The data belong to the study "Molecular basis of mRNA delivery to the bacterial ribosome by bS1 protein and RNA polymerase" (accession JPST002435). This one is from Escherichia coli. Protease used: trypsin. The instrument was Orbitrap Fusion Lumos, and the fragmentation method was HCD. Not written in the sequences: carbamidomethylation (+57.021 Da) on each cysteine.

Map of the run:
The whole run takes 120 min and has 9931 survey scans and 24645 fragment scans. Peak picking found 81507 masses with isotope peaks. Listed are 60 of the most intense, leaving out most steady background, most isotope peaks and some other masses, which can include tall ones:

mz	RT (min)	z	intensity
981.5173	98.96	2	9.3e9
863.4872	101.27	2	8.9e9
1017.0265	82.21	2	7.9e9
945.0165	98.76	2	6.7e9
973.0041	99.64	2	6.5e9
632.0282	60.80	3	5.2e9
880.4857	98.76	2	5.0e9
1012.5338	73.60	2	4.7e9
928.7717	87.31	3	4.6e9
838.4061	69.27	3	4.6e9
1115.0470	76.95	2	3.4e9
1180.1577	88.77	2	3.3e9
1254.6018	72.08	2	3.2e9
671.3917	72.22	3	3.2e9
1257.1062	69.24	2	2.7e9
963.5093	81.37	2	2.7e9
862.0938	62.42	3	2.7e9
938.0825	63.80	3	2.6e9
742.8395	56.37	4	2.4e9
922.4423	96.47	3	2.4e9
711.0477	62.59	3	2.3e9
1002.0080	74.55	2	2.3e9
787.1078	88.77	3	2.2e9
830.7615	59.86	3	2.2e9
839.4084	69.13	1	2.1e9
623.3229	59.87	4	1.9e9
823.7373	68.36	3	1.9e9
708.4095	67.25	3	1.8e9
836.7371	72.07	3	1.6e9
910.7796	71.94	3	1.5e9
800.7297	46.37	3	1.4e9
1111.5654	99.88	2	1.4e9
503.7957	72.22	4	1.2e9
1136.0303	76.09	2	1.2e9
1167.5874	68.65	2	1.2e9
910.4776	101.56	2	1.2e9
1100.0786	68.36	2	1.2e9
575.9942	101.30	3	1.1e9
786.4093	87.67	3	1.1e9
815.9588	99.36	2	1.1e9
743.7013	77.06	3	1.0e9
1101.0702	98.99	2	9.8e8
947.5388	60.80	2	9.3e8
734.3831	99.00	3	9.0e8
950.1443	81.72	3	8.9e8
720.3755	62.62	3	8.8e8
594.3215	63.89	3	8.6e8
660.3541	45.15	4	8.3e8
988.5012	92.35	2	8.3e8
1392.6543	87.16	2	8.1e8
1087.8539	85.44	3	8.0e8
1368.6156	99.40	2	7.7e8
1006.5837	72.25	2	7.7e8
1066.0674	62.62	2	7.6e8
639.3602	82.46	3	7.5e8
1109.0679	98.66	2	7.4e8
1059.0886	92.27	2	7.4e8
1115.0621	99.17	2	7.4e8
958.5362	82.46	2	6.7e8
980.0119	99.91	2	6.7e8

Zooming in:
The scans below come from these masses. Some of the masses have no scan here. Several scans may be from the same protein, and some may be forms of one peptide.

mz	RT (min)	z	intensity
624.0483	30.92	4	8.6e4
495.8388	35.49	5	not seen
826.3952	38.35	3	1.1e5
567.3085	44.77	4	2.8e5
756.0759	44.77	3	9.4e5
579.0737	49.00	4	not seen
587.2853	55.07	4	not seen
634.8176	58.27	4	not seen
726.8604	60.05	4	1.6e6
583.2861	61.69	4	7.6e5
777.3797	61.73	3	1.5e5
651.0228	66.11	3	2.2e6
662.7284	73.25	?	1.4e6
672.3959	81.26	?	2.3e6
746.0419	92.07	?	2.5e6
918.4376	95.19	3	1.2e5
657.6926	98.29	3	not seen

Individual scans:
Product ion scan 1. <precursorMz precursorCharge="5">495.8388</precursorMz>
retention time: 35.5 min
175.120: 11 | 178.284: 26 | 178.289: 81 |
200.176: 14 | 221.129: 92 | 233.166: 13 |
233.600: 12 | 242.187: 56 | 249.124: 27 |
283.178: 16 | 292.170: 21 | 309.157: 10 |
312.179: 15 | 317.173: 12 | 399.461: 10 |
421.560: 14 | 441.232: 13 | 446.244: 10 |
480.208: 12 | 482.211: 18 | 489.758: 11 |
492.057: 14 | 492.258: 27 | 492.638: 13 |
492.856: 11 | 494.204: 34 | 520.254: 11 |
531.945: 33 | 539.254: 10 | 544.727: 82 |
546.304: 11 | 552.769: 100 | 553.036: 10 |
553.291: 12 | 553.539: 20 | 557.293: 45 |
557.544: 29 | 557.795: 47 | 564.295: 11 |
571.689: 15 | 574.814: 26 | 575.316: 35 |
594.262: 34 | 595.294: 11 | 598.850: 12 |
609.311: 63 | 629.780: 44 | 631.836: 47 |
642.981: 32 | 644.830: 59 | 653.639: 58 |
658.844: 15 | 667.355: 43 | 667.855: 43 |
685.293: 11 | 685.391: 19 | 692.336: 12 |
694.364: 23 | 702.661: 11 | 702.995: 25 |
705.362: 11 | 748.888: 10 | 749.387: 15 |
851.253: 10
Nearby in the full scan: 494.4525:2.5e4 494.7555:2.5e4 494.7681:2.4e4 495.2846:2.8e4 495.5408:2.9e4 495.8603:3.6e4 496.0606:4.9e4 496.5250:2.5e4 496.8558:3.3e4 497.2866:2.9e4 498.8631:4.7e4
Annotated peaks:
175.120 y(1) +R
312.179 y(2) +H
685.293 y(5) +DEE
494.204 y(8)^2 +GNM
544.727 y(9)^2 +T
594.262 y(10)^2 +V
629.780 y(11)^2 +A
552.769 b(10)^2
609.311 b(11)^2 +L
644.830 b(12)^2 +A
694.364 b(13)^2 +V
Sequence: M[Oxidation]HAEGRPVD[Dehydrated]ILAVTGNMDEEHR
Match confidence: unlikely
Also possible: M[Oxidation]HAE[Dehydrated]GRPVDILAVTGNMDEEHR (unlikely)
Source protein: Surface composition regulator (glgS, P64244), if the peptide is right

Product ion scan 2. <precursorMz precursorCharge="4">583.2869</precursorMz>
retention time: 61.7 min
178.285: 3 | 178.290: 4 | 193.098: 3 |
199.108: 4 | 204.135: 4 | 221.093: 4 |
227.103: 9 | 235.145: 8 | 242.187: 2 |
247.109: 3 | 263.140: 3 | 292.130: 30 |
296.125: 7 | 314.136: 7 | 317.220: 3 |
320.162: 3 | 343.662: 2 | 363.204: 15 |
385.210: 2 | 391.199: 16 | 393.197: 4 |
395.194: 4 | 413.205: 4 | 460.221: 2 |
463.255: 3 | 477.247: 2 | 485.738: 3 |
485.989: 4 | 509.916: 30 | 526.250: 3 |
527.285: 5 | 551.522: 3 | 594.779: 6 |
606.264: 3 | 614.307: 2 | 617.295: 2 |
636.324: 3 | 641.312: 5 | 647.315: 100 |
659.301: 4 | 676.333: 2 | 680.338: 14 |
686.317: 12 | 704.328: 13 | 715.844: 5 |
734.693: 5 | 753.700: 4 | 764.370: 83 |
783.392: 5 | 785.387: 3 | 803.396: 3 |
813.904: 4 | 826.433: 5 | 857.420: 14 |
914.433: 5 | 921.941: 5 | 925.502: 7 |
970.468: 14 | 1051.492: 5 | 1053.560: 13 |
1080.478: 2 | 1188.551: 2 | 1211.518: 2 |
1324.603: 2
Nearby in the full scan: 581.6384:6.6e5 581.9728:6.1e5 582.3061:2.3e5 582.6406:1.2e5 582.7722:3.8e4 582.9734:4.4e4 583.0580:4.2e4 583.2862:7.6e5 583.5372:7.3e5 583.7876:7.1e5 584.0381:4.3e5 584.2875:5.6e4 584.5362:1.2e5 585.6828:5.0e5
Annotated peaks:
204.135 y(2) +GK
317.220 y(3) +L
636.324 y(6) +GMM
783.392 y(7) +F
914.433 y(8) +M
1051.492 y(9) +H
526.250 y(9)^2
1188.551 y(10) +H
594.779 y(10)^2
659.301 y(11)^2 +E
715.844 y(12)^2 +L
764.370 y(13)^2 +P
509.916 y(13)^3
813.904 y(14)^2 +V
857.420 y(15)^2 +S
921.941 y(16)^2 +E
970.468 y(17)^2 +P
647.315 y(17)^3
680.338 y(18)^3 +V
734.693 y(19)^3 +Y
753.700 y(20)^3 +G
292.130 b(3) +AGY
391.199 b(4) +V
617.295 b(6) +PE
704.328 b(7) +S
803.396 b(8) +V
686.317 b(7)-18
785.387 b(8)-18
363.204 a(4)
676.333 a(7)
193.098 internal GY-28
199.108 internal PE-28
221.093 internal GY
227.103 internal PE
235.145 internal YV-28
263.140 internal YV
296.125 internal PES-18
314.136 internal PES
320.162 internal GYV
413.205 internal VPES
477.247 internal PLEH
614.307 internal PLEHH
Sequence: AGYVPESVPLEHHMFGMMLGK
Match confidence: confident
Also possible: none
Source protein: Arginine--tRNA ligase (argS, Q8XCH2)

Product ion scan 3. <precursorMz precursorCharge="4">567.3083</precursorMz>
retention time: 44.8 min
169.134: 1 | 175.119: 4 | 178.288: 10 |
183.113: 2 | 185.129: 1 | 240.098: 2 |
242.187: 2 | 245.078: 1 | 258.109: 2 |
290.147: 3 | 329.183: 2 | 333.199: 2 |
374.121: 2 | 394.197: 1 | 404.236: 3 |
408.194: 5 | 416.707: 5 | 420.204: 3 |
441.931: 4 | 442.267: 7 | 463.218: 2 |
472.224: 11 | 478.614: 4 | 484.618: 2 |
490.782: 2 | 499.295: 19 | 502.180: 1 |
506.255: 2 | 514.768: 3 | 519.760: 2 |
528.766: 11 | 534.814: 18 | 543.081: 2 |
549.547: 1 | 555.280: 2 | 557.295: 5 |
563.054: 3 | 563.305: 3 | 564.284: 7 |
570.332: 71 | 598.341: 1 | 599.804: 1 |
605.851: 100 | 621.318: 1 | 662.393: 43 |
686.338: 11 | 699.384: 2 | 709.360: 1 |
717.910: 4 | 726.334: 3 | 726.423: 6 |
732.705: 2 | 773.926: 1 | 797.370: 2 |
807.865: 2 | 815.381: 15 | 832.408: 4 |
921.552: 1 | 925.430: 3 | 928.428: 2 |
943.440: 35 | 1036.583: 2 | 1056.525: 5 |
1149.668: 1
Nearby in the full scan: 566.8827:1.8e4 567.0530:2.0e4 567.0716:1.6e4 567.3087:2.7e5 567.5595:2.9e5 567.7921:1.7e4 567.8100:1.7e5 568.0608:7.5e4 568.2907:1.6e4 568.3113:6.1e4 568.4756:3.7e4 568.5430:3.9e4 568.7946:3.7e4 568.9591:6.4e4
Annotated peaks:
175.119 y(1) +R
290.147 y(2) +D
499.295 y(8)^2
333.199 y(8)^3
534.814 y(9)^2 +A
570.332 y(10)^2 +A
605.851 y(11)^2 +A
404.236 y(11)^3
662.393 y(12)^2 +L
441.931 y(12)^3
726.423 y(13)^2 +Q
484.618 y(13)^3
329.183 b(3) +KAE
442.267 b(4) +I
557.295 b(5) +D
686.338 b(6) +E
815.381 b(7) +E
408.194 b(7)^2
943.440 b(8) +Q
472.224 b(8)^2
1056.525 b(9) +L
528.766 b(9)^2
564.284 b(10)^2 +A
599.804 b(11)^2 +A
490.782 y(8)-17^2
717.910 y(13)-17^2
183.113 b(2)-17
797.370 b(7)-18
925.430 b(8)-18
463.218 b(8)-18^2
519.760 b(9)-18^2
555.280 b(10)-18^2
563.054 precursor-17^4
185.129 internal LA
240.098 internal EQ-18
245.078 internal DE
258.109 internal EQ
374.121 internal DEE
502.180 internal DEEQ
563.305 precursor-17^4 M+1
Sequence: KAEIDEEQLAAAPVIIREDR
Match confidence: confident
Also possible: none
Source protein: Arginine--tRNA ligase (argS, Q8XCH2)

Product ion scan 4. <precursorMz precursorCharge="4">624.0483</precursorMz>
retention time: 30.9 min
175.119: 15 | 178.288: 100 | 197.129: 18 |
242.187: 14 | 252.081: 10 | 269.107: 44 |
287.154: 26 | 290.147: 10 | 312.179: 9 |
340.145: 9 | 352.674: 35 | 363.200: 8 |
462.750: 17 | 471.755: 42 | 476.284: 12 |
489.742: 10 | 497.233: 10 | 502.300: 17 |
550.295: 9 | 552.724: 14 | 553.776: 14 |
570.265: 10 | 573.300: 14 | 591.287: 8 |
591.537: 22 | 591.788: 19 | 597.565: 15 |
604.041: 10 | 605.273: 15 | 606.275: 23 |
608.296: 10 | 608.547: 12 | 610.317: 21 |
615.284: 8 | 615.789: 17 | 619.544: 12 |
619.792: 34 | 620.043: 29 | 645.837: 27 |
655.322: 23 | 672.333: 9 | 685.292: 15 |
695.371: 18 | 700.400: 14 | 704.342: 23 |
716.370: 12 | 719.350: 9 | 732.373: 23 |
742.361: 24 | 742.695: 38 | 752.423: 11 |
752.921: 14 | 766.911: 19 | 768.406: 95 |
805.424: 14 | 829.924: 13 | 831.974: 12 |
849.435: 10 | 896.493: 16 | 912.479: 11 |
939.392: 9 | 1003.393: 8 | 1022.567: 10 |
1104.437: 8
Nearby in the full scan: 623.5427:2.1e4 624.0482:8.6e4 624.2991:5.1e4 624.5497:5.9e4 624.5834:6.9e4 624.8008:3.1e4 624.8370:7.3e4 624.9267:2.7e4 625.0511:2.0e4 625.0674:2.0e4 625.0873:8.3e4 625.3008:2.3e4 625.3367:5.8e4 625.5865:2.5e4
Annotated peaks:
175.119 y(1) +R
312.179 y(2) +H
570.265 y(4) +EE
685.292 y(5) +D
1003.393 y(8) +GNM[Oxidation]
1104.437 y(9) +T
552.724 y(9)^2
742.361 y(20)^3
591.287 y(21)^4 +H
269.107 b(2) +MH
340.145 b(3) +A
497.233 b(9)^2
553.776 b(10)^2 +I
610.317 b(11)^2 +L
645.837 b(12)^2 +A
695.371 b(13)^2 +V
939.392 y(8)-64
619.544 precursor-18^4
619.792 precursor-17^4
591.537 y(21)^4 M+1
591.788 y(21)^4 M+2
620.043 precursor-17^4 M+1
742.695 y(20)^3 M+1
Sequence: MHAEGRPVDILAVTGNM[Oxidation]DEEHR
Match confidence: confident
Also possible: none
Source protein: Surface composition regulator (glgS, P64244)

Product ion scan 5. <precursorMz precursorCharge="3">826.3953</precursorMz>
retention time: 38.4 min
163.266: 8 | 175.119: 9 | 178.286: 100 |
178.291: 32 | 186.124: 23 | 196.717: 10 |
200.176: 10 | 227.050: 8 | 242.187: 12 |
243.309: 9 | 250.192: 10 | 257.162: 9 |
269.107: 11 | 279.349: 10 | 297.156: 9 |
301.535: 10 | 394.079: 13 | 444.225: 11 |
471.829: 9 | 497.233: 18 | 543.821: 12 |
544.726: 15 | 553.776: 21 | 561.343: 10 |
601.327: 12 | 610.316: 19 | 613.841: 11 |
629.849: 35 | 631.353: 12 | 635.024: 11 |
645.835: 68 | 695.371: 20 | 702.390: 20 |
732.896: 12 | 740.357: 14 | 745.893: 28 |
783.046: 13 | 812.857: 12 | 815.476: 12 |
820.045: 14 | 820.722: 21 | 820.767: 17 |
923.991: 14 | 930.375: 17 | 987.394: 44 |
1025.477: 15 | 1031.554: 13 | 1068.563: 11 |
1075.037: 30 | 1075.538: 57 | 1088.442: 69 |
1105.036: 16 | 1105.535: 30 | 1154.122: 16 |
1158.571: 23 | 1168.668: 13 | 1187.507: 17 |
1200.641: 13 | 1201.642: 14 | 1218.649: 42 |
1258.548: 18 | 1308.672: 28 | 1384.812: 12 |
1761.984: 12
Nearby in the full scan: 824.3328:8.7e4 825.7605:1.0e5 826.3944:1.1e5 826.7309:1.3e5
Compared with scan 4, this peptide measures about 16.00 Da lighter. The peaks in common include scan 4's b(2), b(9)^2, b(10)^2, b(11)^2, b(12)^2, b(13)^2 and y(1). Shifted by that mass, divided by the ion's charge: that scan's y(8) to 987.394, y(9) to 1088.442, y(9)^2 to 544.726.
Annotated peaks:
175.119 y(1) +R
930.375 y(7)
987.394 y(8) +G
1088.442 y(9) +T
544.726 y(9)^2
1187.507 y(10) +V
1258.548 y(11) +A
1105.036 y(20)^2
269.107 b(2) +MH
497.233 b(9)^2
553.776 b(10)^2 +I
610.316 b(11)^2 +L
645.835 b(12)^2 +A
695.371 b(13)^2 +V
745.893 b(14)^2 +T
820.722 precursor-17^3
1105.535 y(20)^2 M+1
Sequence: MHAEGRPVDILAVTGNMDEEHR
Match confidence: probable
Also possible: none
Source protein: Surface composition regulator (glgS, P64244)

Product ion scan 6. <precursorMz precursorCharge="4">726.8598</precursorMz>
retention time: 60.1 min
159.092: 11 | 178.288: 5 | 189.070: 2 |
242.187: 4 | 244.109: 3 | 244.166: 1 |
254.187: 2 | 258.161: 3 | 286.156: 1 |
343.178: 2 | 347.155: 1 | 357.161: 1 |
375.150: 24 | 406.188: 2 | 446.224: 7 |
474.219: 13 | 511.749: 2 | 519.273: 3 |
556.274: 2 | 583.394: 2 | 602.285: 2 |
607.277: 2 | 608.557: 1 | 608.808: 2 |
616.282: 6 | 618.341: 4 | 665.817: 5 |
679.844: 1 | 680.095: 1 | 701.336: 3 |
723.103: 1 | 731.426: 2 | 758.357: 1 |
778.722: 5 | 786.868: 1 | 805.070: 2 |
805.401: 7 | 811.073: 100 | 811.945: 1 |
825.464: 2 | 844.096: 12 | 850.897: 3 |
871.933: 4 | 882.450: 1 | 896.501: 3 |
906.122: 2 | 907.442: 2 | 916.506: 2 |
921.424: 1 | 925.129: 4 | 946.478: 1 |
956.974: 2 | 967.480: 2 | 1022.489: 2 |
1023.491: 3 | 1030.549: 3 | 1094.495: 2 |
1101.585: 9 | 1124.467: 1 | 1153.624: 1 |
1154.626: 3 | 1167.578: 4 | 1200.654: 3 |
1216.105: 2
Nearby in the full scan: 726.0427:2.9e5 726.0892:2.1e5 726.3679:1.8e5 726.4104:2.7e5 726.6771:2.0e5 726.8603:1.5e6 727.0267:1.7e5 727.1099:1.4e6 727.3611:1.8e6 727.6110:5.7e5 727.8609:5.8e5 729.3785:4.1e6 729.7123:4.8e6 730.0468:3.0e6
Annotated peaks:
406.188 y(3) +CAR
519.273 y(4) +I
618.341 y(5) +V
731.426 y(6) +I
916.506 y(8) +GQ
1030.549 y(9) +N
1101.585 y(10) +A
1200.654 y(11) +V
811.945 y(15)^2
1167.578 y(22)^2
778.722 y(22)^3
1216.105 y(23)^2 +P
811.073 y(23)^3
844.096 y(24)^3 +V
906.122 y(25)^3 +W
679.844 y(25)^4
925.129 y(26)^3 +G
189.070 b(2) +MG
375.150 b(3) +W
474.219 b(4) +V
347.155 a(3)
446.224 a(4)
244.109 internal GW
258.161 internal WV-28
286.156 internal WV
343.178 internal GWV
159.092 imm. W
680.095 y(25)^4 M+1
Sequence: MGWVPPMGSHSDALTHVANGQIVICAR
Match confidence: confident
Also possible: none
Source protein: Recombination-associated protein RdgC (rdgC, Q8XEA1)

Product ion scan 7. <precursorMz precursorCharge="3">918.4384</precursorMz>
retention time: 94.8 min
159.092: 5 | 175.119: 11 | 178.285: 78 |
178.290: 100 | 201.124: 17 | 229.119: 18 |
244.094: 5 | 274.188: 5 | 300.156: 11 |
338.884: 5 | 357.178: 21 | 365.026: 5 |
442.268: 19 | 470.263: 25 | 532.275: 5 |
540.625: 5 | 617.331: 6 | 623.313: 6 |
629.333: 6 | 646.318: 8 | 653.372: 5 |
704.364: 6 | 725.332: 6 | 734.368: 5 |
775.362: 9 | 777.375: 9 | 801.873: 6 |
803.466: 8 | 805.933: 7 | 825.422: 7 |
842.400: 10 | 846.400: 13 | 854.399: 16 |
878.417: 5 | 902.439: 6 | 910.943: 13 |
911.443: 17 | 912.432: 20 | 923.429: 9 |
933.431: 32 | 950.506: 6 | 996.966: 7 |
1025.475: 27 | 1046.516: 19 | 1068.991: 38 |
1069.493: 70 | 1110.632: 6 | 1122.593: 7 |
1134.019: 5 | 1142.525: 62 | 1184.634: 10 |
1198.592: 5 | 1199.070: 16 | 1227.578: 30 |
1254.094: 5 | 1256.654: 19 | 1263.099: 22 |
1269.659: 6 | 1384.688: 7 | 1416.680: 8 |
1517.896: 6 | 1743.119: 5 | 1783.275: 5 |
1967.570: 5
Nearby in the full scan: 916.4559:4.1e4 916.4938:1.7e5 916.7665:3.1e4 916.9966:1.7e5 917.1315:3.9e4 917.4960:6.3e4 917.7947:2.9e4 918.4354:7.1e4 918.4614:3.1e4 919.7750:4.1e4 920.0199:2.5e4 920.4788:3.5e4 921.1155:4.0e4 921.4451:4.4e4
Annotated peaks:
175.119 y(1) +R
274.188 y(2) +V
532.275 y(4) +EE
646.318 y(5) +N
775.362 y(6) +E
846.400 y(7) +A
933.431 y(8) +S
1046.516 y(9) +L
1256.654 y(11) +PI
1416.680 y(12) +C
777.375 y(13)^2 +H
923.429 y(15)^2 +YE
996.966 y(16)^2 +F
1025.475 y(17)^2 +G
1068.991 y(18)^2 +S
1142.525 y(19)^2 +F
1199.070 y(20)^2 +L
1227.578 y(21)^2 +G
1263.099 y(22)^2 +A
842.400 y(22)^3
229.119 b(2) +DL
300.156 b(3) +A
357.178 b(4) +G
470.263 b(5) +L
617.331 b(6) +F
704.364 b(7) +S
854.399 b(15)^2
910.943 b(16)^2 +L
1134.019 y(19)-17^2
1254.094 y(22)-18^2
201.124 a(2)
442.268 a(5)
912.432 precursor-18^3
244.094 internal EN
911.443 b(16)^2 M+1
1069.493 y(18)^2 M+1
Sequence: DLAGLFSGFYEHCPILSAENEEVR
Match confidence: confident
Also possible: none
Source protein: Arginine--tRNA ligase (argS, Q8XCH2)

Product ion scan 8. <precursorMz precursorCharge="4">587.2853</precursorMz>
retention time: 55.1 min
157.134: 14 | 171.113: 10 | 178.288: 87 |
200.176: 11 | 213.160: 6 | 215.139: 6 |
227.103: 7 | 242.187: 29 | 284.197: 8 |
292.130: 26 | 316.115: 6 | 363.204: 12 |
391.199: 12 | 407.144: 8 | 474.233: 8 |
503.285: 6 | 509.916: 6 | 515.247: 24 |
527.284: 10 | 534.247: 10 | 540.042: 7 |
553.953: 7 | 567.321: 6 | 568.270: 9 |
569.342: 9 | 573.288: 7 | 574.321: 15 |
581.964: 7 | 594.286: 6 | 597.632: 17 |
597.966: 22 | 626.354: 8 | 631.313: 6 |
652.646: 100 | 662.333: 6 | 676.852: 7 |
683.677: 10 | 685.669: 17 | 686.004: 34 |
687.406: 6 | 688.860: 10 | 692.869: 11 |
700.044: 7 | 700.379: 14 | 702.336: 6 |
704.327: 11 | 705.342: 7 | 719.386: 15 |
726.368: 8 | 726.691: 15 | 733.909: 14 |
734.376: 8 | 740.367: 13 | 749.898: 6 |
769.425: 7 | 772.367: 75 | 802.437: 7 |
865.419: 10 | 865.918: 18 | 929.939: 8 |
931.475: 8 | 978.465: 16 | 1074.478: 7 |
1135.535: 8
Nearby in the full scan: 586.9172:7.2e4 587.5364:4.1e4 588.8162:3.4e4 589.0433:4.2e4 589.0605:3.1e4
Annotated peaks:
534.247 y(9)^2
772.367 y(13)^2
515.247 y(13)^3
865.419 y(15)^2 +SV
929.939 y(16)^2 +E
978.465 y(17)^2 +P
652.646 y(17)^3
685.669 y(18)^3 +V
292.130 b(3) +AGY
391.199 b(4) +V
704.327 b(7) +PES
740.367 y(13)-64^2
631.313 b(12)-18^2
363.204 a(4)
686.004 y(18)^3 M+1
865.918 y(15)^2 M+1
Sequence: AGYVPESVPLEHHM[Oxidation]FGMMLGK
Match confidence: unlikely
Also possible: AGYVPESVPLEHHMFGMM[Oxidation]LGK (unlikely); AGYVPESVPLEHHMFGM[Oxidation]MLGK (unlikely)
Source protein: Arginine--tRNA ligase (argS, Q8XCH2)

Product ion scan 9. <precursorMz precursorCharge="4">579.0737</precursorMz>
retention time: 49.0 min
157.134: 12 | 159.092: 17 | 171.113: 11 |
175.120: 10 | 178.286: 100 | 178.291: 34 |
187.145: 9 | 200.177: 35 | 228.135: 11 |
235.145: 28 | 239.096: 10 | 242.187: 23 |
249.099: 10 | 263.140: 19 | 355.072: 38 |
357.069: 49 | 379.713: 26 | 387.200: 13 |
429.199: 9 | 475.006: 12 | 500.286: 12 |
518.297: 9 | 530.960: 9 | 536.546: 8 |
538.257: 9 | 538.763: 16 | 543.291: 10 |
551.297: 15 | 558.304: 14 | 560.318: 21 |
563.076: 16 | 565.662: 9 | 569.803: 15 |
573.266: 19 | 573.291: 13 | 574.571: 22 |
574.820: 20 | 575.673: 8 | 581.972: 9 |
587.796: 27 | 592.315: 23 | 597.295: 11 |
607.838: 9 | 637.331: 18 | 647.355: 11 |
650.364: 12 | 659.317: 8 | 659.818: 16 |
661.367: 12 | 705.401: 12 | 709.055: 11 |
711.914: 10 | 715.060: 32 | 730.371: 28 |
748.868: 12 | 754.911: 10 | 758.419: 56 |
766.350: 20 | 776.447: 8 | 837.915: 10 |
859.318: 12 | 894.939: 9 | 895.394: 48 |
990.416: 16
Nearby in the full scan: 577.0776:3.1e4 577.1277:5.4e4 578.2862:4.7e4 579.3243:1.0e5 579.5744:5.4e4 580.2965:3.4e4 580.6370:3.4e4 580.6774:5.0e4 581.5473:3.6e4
Annotated peaks: none
Sequence: no confident match

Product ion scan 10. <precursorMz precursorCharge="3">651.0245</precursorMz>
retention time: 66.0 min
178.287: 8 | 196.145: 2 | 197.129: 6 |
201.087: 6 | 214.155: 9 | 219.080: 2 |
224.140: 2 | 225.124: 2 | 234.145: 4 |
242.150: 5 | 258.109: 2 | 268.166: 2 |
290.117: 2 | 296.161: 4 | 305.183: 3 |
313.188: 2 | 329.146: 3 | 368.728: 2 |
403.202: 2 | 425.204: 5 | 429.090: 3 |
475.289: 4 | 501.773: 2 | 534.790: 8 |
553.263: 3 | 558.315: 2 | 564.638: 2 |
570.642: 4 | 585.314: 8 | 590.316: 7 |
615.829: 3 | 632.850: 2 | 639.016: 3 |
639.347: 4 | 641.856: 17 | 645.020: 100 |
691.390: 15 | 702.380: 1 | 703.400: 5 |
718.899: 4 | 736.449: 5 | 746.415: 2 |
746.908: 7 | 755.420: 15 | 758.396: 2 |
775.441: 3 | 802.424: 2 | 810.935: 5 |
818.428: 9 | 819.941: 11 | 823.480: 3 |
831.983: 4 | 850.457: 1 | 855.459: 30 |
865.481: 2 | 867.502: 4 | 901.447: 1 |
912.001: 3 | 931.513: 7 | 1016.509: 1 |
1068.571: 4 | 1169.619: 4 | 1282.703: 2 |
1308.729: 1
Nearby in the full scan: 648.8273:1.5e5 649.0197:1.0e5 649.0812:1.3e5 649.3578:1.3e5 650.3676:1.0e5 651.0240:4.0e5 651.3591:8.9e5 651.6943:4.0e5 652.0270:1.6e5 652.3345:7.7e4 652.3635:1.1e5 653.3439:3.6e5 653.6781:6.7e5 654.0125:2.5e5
Annotated peaks:
234.145 y(2) +SK
305.183 y(3) +A
475.289 y(5) +GI
590.316 y(6) +N[Deamidated]
703.400 y(7) +L
818.428 y(8) +D
931.513 y(9) +L
1068.571 y(10) +H
534.790 y(10)^2
1169.619 y(11) +T
585.314 y(11)^2
1282.703 y(12) +L
641.856 y(12)^2
691.390 y(13)^2 +V
755.420 y(14)^2 +Q
819.941 y(15)^2 +E
855.459 y(16)^2 +A
570.642 y(16)^3
912.001 y(17)^2 +L
242.150 b(2) +QL
313.188 b(3) +A
632.850 y(12)-18^2
746.415 y(14)-18^2
746.908 y(14)-17^2
810.935 y(15)-18^2
224.140 b(2)-18
225.124 b(2)-17
296.161 b(3)-17
425.204 b(4)-17
553.263 b(5)-17
865.481 b(8)-18
501.773 b(9)-18^2
558.315 b(10)-18^2
615.829 b(11)-18^2
758.396 b(14)-18^2
850.457 b(16)-18^2
214.155 a(2)
645.020 precursor-18^3
201.087 internal AE
258.109 internal EQ
329.146 internal AEQ
Sequence: QLAEQVLTHLDLN[Deamidated]GIASK
Match confidence: confident
Also possible: none
Source protein: Arginine--tRNA ligase (argS, Q8XCH2)

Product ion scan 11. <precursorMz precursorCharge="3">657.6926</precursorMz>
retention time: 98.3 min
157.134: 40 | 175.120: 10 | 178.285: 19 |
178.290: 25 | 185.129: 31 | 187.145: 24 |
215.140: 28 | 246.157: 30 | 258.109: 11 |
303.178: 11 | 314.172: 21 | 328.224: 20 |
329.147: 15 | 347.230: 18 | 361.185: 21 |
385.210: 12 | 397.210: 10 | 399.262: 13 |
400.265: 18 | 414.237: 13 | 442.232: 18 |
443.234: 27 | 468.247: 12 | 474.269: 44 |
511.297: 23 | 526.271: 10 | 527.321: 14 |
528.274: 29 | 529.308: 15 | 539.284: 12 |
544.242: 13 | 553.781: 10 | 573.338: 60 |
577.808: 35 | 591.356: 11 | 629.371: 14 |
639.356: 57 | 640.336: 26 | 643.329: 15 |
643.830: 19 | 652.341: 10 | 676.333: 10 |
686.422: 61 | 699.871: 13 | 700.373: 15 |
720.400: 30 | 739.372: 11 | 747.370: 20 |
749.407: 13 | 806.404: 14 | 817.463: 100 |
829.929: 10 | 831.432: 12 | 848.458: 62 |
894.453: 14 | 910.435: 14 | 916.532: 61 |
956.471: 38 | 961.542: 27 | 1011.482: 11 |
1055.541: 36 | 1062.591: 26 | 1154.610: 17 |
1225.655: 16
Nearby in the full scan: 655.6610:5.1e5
Annotated peaks:
175.120 y(1) +R
246.157 y(2) +A
361.185 y(3) +D
474.269 y(4) +I
573.338 y(5) +V
686.422 y(6) +L
817.463 y(7) +M
916.532 y(8) +V
215.140 b(2) +TL
414.237 b(4) +QA
527.321 b(5) +I
956.471 b(9)
1055.541 b(10) +V
1154.610 b(11) +V
397.210 b(4)-17
187.145 a(2)
314.172 internal AIE
442.232 internal QAIE
Sequence: TLQAIEDANVVMLVIDAR
Match confidence: confident
Also possible: none
Source protein: GTPase Der (der, P0A6P6)

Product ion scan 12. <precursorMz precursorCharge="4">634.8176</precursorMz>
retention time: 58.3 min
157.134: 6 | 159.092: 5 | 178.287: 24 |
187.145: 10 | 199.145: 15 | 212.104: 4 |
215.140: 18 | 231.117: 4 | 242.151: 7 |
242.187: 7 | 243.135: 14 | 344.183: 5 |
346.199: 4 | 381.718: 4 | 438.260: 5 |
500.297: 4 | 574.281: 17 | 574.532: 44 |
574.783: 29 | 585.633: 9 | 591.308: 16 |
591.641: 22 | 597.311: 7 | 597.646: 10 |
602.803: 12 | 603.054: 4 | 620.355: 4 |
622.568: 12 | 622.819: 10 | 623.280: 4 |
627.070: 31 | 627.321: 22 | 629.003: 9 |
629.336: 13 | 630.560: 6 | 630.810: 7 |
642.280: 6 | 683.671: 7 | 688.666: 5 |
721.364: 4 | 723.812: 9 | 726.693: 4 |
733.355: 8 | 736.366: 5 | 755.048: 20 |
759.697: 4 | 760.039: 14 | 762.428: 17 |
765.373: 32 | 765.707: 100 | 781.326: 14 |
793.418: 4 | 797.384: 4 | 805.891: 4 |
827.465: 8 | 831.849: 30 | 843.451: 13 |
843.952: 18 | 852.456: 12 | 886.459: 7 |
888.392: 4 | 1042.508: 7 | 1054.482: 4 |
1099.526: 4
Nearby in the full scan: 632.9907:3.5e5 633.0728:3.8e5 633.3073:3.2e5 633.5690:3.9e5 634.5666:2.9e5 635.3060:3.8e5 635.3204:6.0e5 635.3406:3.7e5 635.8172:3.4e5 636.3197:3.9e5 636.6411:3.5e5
Annotated peaks: none
Sequence: no reliable match

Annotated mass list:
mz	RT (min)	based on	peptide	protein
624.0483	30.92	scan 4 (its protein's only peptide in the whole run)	MHAEGRPVDILAVTGNM[Oxidation]DEEHR	glgS (rests on one peptide)
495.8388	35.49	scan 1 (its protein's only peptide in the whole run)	M[Oxidation]HAEGRPVD[Dehydrated]ILAVTGNMDEEHR (only a guess)	glgS, if the peptide is right (rests on one peptide)
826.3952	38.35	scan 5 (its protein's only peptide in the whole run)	MHAEGRPVDILAVTGNMDEEHR	glgS (rests on one peptide)
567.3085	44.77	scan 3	KAEIDEEQLAAAPVIIREDR	argS
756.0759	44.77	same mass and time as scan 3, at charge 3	KAEIDEEQLAAAPVIIREDR	argS
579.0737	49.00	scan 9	no label	-
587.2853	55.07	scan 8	AGYVPESVPLEHHM[Oxidation]FGMMLGK (site uncertain)	argS
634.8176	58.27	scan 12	no label	-
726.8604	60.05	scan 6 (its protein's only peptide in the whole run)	MGWVPPMGSHSDALTHVANGQIVICAR	rdgC (rests on one peptide)
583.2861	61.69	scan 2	AGYVPESVPLEHHMFGMMLGK	argS
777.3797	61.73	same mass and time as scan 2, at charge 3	AGYVPESVPLEHHMFGMMLGK	argS
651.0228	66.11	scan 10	QLAEQVLTHLDLN[Deamidated]GIASK	argS
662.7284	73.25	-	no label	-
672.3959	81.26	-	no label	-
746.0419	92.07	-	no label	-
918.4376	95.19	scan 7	DLAGLFSGFYEHCPILSAENEEVR	argS
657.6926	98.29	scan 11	TLQAIEDANVVMLVIDAR	der

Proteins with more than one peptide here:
- Scans 2, 3, 7, 8 and 10: 4 peptides of Arginine--tRNA ligase (argS, Q8XCH2). These scans cover residues 57-74, 355-375, 473-492 and 525-548 of its 577 residues.